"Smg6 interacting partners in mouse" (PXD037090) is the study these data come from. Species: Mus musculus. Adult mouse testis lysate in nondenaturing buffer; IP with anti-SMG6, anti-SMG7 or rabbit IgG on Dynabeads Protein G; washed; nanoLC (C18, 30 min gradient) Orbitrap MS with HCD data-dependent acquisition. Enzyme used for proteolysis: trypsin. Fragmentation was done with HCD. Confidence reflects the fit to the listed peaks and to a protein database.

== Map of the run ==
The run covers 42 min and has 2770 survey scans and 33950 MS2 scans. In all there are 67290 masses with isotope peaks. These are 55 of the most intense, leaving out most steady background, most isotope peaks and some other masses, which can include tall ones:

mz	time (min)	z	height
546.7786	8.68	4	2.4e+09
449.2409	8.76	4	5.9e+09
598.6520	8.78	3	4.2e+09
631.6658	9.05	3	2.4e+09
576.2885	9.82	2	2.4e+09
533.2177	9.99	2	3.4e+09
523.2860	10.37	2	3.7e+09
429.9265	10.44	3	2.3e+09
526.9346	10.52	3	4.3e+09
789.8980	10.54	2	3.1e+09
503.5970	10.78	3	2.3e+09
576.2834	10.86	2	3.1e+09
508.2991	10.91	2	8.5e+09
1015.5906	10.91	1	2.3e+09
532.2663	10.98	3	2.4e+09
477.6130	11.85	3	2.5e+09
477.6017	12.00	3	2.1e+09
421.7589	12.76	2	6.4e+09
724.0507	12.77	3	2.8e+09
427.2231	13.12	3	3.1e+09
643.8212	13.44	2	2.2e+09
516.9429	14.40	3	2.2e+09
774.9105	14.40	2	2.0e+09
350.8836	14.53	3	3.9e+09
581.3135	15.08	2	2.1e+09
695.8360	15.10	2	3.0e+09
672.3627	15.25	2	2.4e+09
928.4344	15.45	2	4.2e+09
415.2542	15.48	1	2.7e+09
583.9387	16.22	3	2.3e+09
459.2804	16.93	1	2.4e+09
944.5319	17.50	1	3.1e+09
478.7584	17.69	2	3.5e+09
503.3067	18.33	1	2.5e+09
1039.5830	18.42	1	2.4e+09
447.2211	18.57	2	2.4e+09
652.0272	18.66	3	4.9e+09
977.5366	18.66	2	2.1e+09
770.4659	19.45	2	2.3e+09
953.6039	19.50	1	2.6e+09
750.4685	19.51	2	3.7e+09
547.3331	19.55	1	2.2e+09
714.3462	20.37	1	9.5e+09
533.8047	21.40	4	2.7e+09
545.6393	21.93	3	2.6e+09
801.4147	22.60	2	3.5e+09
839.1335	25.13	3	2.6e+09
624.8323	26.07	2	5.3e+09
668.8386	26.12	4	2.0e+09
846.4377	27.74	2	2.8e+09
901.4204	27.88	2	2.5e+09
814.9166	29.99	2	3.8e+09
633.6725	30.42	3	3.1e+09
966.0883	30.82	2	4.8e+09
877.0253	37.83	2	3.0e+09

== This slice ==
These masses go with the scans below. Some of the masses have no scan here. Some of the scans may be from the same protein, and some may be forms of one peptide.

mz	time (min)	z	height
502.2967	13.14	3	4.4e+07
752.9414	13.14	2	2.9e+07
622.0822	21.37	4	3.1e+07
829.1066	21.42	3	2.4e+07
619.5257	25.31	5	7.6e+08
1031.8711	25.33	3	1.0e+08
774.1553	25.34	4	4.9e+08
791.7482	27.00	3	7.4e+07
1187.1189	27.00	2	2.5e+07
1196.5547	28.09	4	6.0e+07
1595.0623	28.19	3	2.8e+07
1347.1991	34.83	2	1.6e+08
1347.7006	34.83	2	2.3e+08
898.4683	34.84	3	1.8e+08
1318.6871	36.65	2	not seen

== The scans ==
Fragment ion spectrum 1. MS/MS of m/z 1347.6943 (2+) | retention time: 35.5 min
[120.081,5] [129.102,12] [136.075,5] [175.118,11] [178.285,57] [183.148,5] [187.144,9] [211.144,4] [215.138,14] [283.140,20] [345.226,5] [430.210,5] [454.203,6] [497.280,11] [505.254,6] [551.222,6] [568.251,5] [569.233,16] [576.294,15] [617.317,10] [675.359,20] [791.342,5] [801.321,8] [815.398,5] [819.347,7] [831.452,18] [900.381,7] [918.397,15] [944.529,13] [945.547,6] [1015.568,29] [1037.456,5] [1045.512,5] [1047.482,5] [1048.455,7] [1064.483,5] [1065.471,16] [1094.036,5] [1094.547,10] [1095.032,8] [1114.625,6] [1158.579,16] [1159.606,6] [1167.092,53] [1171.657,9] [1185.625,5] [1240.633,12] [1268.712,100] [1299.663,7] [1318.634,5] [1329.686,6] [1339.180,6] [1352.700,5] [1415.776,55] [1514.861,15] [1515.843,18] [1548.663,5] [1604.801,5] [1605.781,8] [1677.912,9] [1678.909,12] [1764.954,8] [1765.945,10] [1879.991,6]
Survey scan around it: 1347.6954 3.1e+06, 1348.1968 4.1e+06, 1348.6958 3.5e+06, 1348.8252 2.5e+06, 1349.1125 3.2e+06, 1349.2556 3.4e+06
Peak identities:
imm. F: 120.08
imm. Y: 136.08
y1: 175.12
a2: 187.14
b2: 215.14
int PGQ: 283.14
y3: 345.23
int FPGQ: 430.21
int PGQGN: 454.20
y4: 505.25
int PGQGNN(+0.98): 569.23
y5: 576.29
y6: 675.36
b8: 815.40
y8: 831.45
y9: 944.53
y10: 1015.57
y11: 1114.63
y23-NH3 2+: 1158.58
y23 2+: 1167.09
y12: 1171.66
y24 2+: 1240.63
y13: 1268.71
precursor-NH3 2+: 1339.18
y14: 1415.78
y15: 1514.86
y16: 1677.91
y16 M+1: 1678.91
y17: 1764.95
y17 M+1: 1765.95
y18: 1879.99
Rank 1: TLFPGQGNN(+0.98)SYVFPGVALGVVAC(+57.02)GLR
Confidence: 0.80
Also possible: TLFPGQGN(+0.98)NSYVFPGVALGVVAC(+57.02)GLR, 0.10
Protein: NADP-dependent malic enzyme (Me1, P06801)

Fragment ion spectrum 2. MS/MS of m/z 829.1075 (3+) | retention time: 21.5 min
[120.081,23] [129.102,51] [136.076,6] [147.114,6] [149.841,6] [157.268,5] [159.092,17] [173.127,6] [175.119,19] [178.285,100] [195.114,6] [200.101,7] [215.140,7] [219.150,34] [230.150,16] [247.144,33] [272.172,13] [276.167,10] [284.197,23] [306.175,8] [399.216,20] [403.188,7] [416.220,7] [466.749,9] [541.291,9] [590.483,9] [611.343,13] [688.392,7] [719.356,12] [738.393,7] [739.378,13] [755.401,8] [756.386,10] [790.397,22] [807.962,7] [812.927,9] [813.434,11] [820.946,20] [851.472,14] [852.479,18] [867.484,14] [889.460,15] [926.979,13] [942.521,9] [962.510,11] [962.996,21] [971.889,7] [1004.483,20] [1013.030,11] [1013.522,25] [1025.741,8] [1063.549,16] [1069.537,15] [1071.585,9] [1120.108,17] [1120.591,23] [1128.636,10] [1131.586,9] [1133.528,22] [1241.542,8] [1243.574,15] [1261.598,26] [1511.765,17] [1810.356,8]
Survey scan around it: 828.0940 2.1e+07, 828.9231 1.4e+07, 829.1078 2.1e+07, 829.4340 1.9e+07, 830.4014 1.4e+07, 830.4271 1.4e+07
Peak identities:
imm. F: 120.08
y1: 175.12
a2: 219.15
b2: 247.14
y6: 739.38
y13 2+: 756.39
y14 2+: 812.93
y14 2+ M+1: 813.43
y7: 867.48
y16 2+: 926.98
y17 2+: 962.51
y18 2+: 1013.03
y19 2+: 1063.55
y9: 1069.54
y20 2+: 1120.11
y13: 1511.77
Rank 1: VFLTTAEVISQQVSDKHLQEGR
Confidence: 0.99
Protein: NADP-dependent malic enzyme (Me1, P06801)
Apparently also in the isolation window: LGLIQEDVASSC(+57.02)IPR, 2+, precursor 829.43. Ions: y2 272.17, b3 284.20, y6 719.36, y8 889.46, y9 1004.48, y10 1133.53, y11 1261.60

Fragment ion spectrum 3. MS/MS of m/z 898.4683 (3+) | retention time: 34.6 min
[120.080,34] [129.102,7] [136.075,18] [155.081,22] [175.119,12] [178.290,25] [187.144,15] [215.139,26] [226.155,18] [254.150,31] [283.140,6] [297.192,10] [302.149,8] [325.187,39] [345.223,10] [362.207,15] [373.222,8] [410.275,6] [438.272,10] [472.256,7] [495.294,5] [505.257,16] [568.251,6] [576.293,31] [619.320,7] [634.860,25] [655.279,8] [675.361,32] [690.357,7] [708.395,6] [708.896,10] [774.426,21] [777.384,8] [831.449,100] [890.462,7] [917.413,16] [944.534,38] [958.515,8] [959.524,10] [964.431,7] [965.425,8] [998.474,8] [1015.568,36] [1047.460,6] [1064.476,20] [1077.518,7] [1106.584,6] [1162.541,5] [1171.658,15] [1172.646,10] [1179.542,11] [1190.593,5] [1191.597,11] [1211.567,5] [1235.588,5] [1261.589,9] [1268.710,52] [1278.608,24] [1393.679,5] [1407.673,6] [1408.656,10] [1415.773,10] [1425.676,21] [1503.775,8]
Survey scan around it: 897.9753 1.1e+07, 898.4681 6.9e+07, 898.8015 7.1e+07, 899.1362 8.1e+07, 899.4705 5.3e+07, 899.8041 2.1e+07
Peak identities:
imm. F: 120.08
imm. Y: 136.08
int PG: 155.08
y1: 175.12
a2: 187.14
b2: 215.14
int PGV: 254.15
int PGQ: 283.14
int FPG: 302.15
int PGVA: 325.19
y3: 345.22
b3: 362.21
int PGVAL: 438.27
int PGVALG: 495.29
y4: 505.26
y5: 576.29
y13 2+: 634.86
y6: 675.36
y14 2+: 708.40
y7: 774.43
y8: 831.45
y9: 944.53
b10-H2O: 998.47
y10: 1015.57
y12: 1171.66
b11: 1179.54
b12-NH3: 1261.59
y13: 1268.71
b12: 1278.61
b13-H2O: 1407.67
b13-NH3: 1408.66
y14: 1415.77
b13: 1425.68
Rank 1: TLFPGQGNNSYVFPGVALGVVAC(+57.02)GLR
Confidence: 0.99
Protein: NADP-dependent malic enzyme (Me1, P06801)
Apparently also in the isolation window: HEPVGVC(+57.02)GQIIPWNFPLVMQGWK, 3+, precursor 898.12. Ions: b6 619.32, y8 958.52, b9 964.43, b10 1077.52, b11 1190.59

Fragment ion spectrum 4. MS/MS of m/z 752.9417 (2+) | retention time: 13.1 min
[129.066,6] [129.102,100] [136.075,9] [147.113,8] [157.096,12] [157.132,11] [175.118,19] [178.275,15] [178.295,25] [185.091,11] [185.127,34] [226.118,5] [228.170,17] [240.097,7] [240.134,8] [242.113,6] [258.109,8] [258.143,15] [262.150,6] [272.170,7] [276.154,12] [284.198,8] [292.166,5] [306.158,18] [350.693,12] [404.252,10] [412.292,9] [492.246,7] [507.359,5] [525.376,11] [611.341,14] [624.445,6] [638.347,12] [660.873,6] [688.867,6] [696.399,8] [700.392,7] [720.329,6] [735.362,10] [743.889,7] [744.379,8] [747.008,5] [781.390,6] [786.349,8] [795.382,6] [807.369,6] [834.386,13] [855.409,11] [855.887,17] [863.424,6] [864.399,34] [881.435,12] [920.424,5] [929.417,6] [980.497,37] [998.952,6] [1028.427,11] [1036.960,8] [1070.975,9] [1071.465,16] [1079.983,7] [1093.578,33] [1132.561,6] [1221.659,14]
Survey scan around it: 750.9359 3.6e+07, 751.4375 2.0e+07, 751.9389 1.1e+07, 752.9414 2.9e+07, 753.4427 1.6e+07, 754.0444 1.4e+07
Peak identities:
y1-H2O: 129.10
imm. Y: 136.08
y1: 147.11
a2: 157.13
b2: 185.13
y2-H2O: 258.14
y2: 276.15
b3: 284.20
y3: 404.25
b4: 412.29
int AYKE: 492.25
b5-H2O: 507.36
b5: 525.38
y10 2+: 611.34
b6: 624.45
y5: 638.35
y11 2+: 660.87
y12 2+: 696.40
y6-H2O: 735.36
y7-H2O: 863.42
y7-NH3: 864.40
y7: 881.44
y8: 980.50
y9: 1093.58
Rank 1: IAVKIVQDAYKEK
Confidence: 0.99
Protein: NADP-dependent malic enzyme (Me1, P06801)

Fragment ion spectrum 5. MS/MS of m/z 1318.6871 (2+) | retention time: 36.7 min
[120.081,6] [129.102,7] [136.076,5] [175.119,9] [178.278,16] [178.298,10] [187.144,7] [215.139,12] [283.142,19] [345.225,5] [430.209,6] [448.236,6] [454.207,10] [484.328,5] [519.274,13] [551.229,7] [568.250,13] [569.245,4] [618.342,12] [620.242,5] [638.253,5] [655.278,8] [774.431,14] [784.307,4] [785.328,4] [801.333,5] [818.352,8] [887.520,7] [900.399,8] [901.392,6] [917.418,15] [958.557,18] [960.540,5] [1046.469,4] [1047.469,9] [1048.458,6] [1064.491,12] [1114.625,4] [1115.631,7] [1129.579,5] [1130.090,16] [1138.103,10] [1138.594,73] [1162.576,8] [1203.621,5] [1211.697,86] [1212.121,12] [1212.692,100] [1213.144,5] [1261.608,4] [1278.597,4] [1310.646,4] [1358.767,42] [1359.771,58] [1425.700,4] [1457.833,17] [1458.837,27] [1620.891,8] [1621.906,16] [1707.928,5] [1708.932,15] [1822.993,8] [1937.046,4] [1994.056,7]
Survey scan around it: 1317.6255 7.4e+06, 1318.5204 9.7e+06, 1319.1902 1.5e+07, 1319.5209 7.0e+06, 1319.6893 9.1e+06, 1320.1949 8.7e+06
Compared with scan 3, this peptide measures about 57.02 Da lighter. The peaks in common include that scan's b2, b12, b13, y1 and y3. Shifted by that mass: that scan's y4 to 448.24, y5 to 519.27, y6 to 618.34, y8 to 774.43, y9 to 887.52.
Peak identities:
imm. F: 120.08
imm. Y: 136.08
y1: 175.12
a2: 187.14
b2: 215.14
int PGQ: 283.14
y3: 345.23
int FPGQ: 430.21
y4: 448.24
int PGQGN: 454.21
y5: 519.27
int PGQGNN: 568.25
y6: 618.34
y8: 774.43
y9: 887.52
y10: 958.56
y12: 1114.63
y23-NH3 2+: 1129.58
y23 2+: 1138.10
y13: 1211.70
y13 M+1: 1212.69
b12-NH3: 1261.61
b12: 1278.60
y14: 1358.77
y14 M+1: 1359.77
b13: 1425.70
y15: 1457.83
y15 M+1: 1458.84
y16: 1620.89
y17: 1707.93
Rank 1: TLFPGQGNNSYVFPGVALGVVACGLR
Confidence: 0.99
Protein: NADP-dependent malic enzyme (Me1, P06801)

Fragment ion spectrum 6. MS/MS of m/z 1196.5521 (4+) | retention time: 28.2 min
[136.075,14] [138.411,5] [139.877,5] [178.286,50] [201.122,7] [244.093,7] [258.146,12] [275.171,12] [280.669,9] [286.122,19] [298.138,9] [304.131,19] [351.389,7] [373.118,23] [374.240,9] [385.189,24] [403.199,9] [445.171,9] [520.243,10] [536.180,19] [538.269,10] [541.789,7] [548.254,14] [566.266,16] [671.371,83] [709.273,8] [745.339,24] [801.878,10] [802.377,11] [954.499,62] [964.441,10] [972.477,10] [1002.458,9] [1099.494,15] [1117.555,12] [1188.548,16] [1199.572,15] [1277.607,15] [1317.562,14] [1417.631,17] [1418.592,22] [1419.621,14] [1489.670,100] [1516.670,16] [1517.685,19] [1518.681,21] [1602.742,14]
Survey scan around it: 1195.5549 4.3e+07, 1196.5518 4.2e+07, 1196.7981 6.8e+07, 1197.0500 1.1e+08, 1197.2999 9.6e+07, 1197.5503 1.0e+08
Peak identities:
imm. Y: 136.08
int TV: 201.12
int DQ: 244.09
y2-NH3: 258.15
y2: 275.17
b3-H2O: 286.12
int PAE: 298.14
b3: 304.13
int PDC(+57.02): 373.12
y3: 374.24
b4-H2O: 385.19
b4: 403.20
int PDC(+57.02)Y: 536.18
a5: 538.27
b5-H2O: 548.25
b5: 566.27
y6: 671.37
y12 2+: 745.34
y13 2+: 801.88
y13 2+ M+1: 802.38
y8: 954.50
y9: 1117.56
y10: 1277.61
y12: 1489.67
b13: 1517.69
b13 M+1: 1518.68
y13: 1602.74
Rank 1: MATVYPEPQNKEEFVSSQMYSTNYDQILPDC(+57.02)YPWPAEVQK
Confidence: 0.90
Protein: NADP-dependent malic enzyme (Me1, P06801)

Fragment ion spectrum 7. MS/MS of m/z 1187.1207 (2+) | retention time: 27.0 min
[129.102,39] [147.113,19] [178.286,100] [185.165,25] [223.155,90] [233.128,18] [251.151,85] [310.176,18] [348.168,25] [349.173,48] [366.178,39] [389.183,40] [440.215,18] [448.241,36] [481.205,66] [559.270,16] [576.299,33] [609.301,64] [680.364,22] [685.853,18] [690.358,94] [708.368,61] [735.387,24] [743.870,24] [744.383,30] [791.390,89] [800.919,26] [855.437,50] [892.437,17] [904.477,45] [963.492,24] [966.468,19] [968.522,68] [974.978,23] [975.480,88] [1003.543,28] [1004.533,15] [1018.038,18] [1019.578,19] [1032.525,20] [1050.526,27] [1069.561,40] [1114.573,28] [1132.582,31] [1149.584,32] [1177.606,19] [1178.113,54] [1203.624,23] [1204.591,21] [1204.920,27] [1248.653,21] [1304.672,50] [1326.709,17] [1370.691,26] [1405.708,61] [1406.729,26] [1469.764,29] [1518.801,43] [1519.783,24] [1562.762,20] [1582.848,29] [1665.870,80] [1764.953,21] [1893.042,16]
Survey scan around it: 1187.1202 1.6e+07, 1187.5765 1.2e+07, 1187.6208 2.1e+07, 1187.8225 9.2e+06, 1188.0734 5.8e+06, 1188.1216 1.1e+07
Peak identities:
y1-H2O: 129.10
y1: 147.11
a2: 223.16
b2: 251.15
b3-H2O: 348.17
y3: 349.17
b3: 366.18
y4: 448.24
b4: 481.21
y5-NH3: 559.27
y5: 576.30
b5: 609.30
b12 2+: 685.85
b6-H2O: 690.36
b6: 708.37
b13 2+: 735.39
y7: 791.39
b7: 855.44
y8: 904.48
b8: 968.52
y9: 1003.54
y18 2+: 1004.53
b9: 1069.56
y10-H2O: 1114.57
y10: 1132.58
precursor-H2O 2+: 1178.11
y11: 1203.62
y12: 1304.67
b12: 1370.69
y13: 1405.71
b13: 1469.76
y14: 1518.80
b14: 1582.85
y15: 1665.87
y16: 1764.95
y17: 1893.04
Rank 1: HIDDKVFLTTAEVISQQVSDK
Confidence: 0.99
Protein: NADP-dependent malic enzyme (Me1, P06801)

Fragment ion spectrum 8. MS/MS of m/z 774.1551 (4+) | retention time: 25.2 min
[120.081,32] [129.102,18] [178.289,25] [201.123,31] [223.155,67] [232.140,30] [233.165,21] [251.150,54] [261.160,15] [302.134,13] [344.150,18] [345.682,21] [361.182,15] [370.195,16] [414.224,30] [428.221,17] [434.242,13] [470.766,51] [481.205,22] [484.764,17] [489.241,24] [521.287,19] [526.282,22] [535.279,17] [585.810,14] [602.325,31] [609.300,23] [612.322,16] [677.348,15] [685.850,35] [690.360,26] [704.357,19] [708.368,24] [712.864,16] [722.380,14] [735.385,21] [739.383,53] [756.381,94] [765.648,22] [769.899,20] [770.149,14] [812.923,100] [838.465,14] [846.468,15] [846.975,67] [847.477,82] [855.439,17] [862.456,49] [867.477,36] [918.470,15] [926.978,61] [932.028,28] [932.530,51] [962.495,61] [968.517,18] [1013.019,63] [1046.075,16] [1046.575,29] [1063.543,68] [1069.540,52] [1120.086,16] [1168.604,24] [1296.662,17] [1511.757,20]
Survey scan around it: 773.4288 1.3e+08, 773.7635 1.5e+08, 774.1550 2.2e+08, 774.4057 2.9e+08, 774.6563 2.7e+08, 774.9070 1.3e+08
Compared with scan 2, the neutral mass is about 608.29 Da heavier. The peaks in common include that scan's y9, y13, y13 2+, y14 2+, y16 2+, y17 2+, y19 2+ and y20 2+. Moved by the same mass: scan 2's b2 to 855.44 (b7 here).
Peak identities:
imm. F: 120.08
int IS: 201.12
a2: 223.16
y2: 232.14
int FL-CO: 233.17
b2: 251.15
int FL: 261.16
int TAE: 302.13
b6-H2O 2+: 345.68
y3: 361.18
y6 2+: 370.20
b7 2+: 428.22
y7 2+: 434.24
b4: 481.21
b8 2+: 484.76
y4: 489.24
b9-H2O 2+: 526.28
b10 2+: 585.81
y5: 602.33
b5: 609.30
b11-H2O 2+: 612.32
b12 2+: 685.85
b6-H2O: 690.36
y12-NH3 2+: 704.36
b6: 708.37
y12 2+: 712.86
b13 2+: 735.39
y6: 739.38
y13 2+: 756.38
precursor-NH3 4+: 769.90
precursor-NH3 4+ M+1: 770.15
y14 2+: 812.92
b7: 855.44
y15 2+: 862.46
y7: 867.48
y16-NH3 2+: 918.47
y16 2+: 926.98
y17 2+: 962.50
b8: 968.52
y19 2+: 1063.54
y9: 1069.54
y20 2+: 1120.09
y10: 1168.60
y11: 1296.66
y13: 1511.76
Rank 1: HIDDKVFLTTAEVISQQVSDKHLQEGR
Confidence: 0.99
Protein: NADP-dependent malic enzyme (Me1, P06801)

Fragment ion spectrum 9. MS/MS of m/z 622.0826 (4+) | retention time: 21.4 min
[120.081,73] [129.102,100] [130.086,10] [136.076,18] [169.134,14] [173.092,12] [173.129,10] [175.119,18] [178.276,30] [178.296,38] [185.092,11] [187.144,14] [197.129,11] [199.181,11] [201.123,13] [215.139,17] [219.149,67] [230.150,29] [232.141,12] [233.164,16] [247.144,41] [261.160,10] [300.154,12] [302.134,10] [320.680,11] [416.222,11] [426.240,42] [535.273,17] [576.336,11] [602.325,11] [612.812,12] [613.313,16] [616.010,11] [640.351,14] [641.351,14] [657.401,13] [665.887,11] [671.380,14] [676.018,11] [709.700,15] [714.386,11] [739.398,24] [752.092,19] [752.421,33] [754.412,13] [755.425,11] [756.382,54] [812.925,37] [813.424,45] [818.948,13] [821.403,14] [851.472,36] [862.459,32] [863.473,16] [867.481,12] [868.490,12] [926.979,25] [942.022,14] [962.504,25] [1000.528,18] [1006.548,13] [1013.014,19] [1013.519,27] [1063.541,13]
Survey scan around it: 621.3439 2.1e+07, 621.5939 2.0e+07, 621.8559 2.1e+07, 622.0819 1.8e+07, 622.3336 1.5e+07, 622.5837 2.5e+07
The same neutral mass as scan 2, in a different charge state and at about the same time. The peaks in common include scan 2's y1, y7, y13 2+, y14 2+, y16 2+, y17 2+, y18 2+ and y19 2+.
Peak identities:
imm. F: 120.08
y1: 175.12
a2: 219.15
y2: 232.14
b2: 247.14
int AEV: 300.15
int TAE: 302.13
y9 2+: 535.27
y5: 602.33
y13 2+: 756.38
y14 2+: 812.93
y14 2+ M+1: 813.42
y15 2+: 862.46
y7: 867.48
y7 M+1: 868.49
y16 2+: 926.98
y17 2+: 962.50
y18 2+: 1013.01
y18 2+ M+1: 1013.52
y19 2+: 1063.54
Rank 1: VFLTTAEVISQQVSDKHLQEGR
Confidence: 0.99
Protein: NADP-dependent malic enzyme (Me1, P06801)

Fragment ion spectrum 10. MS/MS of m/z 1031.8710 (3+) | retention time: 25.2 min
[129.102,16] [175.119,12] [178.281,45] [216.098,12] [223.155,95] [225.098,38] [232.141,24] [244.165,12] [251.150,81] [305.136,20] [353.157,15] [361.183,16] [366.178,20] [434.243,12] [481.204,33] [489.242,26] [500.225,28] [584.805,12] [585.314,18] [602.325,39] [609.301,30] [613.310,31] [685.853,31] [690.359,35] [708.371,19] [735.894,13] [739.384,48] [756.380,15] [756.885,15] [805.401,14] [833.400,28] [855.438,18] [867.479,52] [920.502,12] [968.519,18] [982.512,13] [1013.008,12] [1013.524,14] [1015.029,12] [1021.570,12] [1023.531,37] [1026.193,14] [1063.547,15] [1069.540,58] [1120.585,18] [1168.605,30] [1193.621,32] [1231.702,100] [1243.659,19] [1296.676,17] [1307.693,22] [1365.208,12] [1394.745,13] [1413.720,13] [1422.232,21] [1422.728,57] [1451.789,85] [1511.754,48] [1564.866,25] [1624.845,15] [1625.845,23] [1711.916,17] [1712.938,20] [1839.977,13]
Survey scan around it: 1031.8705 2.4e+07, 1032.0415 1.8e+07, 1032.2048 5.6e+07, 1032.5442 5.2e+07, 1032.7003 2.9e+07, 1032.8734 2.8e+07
Same neutral mass as scan 8, in a different charge state and at about the same time. Shared peaks include scan 8's y7, y7 2+, y9, y10, y11, y13, y13 2+ and y19 2+.
Peak identities:
y1: 175.12
int SQ: 216.10
a2: 223.16
y2: 232.14
b2: 251.15
y3: 361.18
b3: 366.18
y7 2+: 434.24
b4: 481.20
y4: 489.24
y10 2+: 584.81
y5: 602.33
b5: 609.30
b12 2+: 685.85
b6-H2O: 690.36
b6: 708.37
y6: 739.38
y13 2+: 756.38
y13 2+ M+1: 756.89
b7: 855.44
y7: 867.48
b8: 968.52
y8: 982.51
precursor-NH3 3+: 1026.19
y19 2+: 1063.55
y9: 1069.54
y10: 1168.61
y21 2+: 1193.62
y11: 1296.68
y25-NH3 2+: 1413.72
y25 2+: 1422.23
b25-H2O 2+: 1422.73
y13: 1511.75
y14: 1624.85
y14 M+1: 1625.85
Rank 1: HIDDKVFLTTAEVISQQVSDKHLQEGR
Confidence: 0.99
Protein: NADP-dependent malic enzyme (Me1, P06801)
Apparently also in the isolation window: HSQFIGYPITLFVEKER, 2+, precursor 1032.55. Ions: b2 225.10, b3 353.16, b4 500.23, b5 613.31, b7 833.40, y8 1021.57, y10 1231.70, y12 1451.79, y13 1564.87

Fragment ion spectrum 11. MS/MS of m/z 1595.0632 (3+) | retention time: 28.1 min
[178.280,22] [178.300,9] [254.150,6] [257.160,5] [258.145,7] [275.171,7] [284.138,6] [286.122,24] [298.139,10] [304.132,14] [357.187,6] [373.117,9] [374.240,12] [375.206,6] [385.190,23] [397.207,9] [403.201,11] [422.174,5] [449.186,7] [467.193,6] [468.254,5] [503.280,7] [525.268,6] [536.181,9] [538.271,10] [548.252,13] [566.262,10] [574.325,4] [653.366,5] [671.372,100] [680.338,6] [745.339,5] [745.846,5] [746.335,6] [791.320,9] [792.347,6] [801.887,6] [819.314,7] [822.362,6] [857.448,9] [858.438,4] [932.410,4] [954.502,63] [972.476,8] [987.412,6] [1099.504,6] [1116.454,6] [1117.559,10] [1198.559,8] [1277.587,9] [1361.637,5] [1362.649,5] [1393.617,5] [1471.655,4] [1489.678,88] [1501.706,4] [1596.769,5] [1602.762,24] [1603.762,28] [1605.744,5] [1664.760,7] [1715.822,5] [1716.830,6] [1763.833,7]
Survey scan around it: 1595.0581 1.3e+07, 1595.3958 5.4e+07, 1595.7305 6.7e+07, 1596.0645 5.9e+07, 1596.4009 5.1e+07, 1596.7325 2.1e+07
Same neutral mass as scan 6, in a different charge state and at about the same time. The peaks in common include scan 6's y6, y8, y9, y10, y12, y12 2+, y13 and y13 2+.
Peak identities:
y2-H2O: 257.16
y2-NH3: 258.15
y2: 275.17
int PW: 284.14
b3-H2O: 286.12
int PAE: 298.14
b3: 304.13
int PDC(+57.02): 373.12
y3: 374.24
a4: 375.21
b4-H2O: 385.19
int PAEV: 397.21
b4: 403.20
int PQNK: 468.25
y4: 503.28
int PAEVQ: 525.27
int PDC(+57.02)Y: 536.18
a5: 538.27
b5-H2O: 548.25
b5: 566.26
y5: 574.33
y6-H2O: 653.37
y6: 671.37
int PWPAEV: 680.34
y12 2+: 745.34
y12 2+ M+1: 745.85
b7: 792.35
y13 2+: 801.89
int PDC(+57.02)YPW: 819.31
y7: 857.45
y14 2+: 858.44
y8: 954.50
y9: 1117.56
y10: 1277.59
y12-H2O: 1471.66
y12: 1489.68
y13: 1602.76
y13 M+1: 1603.76
b14: 1664.76
y14: 1715.82
y14 M+1: 1716.83
b15: 1763.83
Rank 1: MATVYPEPQNKEEFVSSQMYSTNYDQILPDC(+57.02)YPWPAEVQK
Confidence: 0.90
Protein: NADP-dependent malic enzyme (Me1, P06801)

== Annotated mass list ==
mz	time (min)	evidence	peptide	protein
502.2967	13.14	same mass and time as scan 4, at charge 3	IAVKIVQDAYKEK	Me1
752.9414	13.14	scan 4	IAVKIVQDAYKEK	Me1
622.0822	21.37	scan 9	VFLTTAEVISQQVSDKHLQEGR	Me1
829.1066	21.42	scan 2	VFLTTAEVISQQVSDKHLQEGR	Me1
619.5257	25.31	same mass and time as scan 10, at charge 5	HIDDKVFLTTAEVISQQVSDKHLQEGR	Me1
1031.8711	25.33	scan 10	HIDDKVFLTTAEVISQQVSDKHLQEGR	Me1
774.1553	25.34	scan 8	HIDDKVFLTTAEVISQQVSDKHLQEGR	Me1
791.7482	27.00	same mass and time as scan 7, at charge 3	HIDDKVFLTTAEVISQQVSDK	Me1
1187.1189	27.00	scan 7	HIDDKVFLTTAEVISQQVSDK	Me1
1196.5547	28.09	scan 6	MATVYPEPQNKEEFVSSQMYSTNYDQILPDC(+57.02)YPWPAEVQK	Me1
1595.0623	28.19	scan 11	MATVYPEPQNKEEFVSSQMYSTNYDQILPDC(+57.02)YPWPAEVQK	Me1
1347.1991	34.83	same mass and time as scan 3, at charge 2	TLFPGQGNNSYVFPGVALGVVAC(+57.02)GLR	Me1
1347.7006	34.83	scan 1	TLFPGQGNN(+0.98)SYVFPGVALGVVAC(+57.02)GLR (site uncertain)	Me1
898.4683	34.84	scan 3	TLFPGQGNNSYVFPGVALGVVAC(+57.02)GLR	Me1
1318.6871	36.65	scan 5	TLFPGQGNNSYVFPGVALGVVACGLR	Me1

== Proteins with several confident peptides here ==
- Scans 1, 2, 3, 4, 5, 6, 7, 8, 9, 10 and 11: 6 peptides of NADP-dependent malic enzyme (Me1, P06801). These scans cover residues 446-498 and 513-565 of its 572 residues.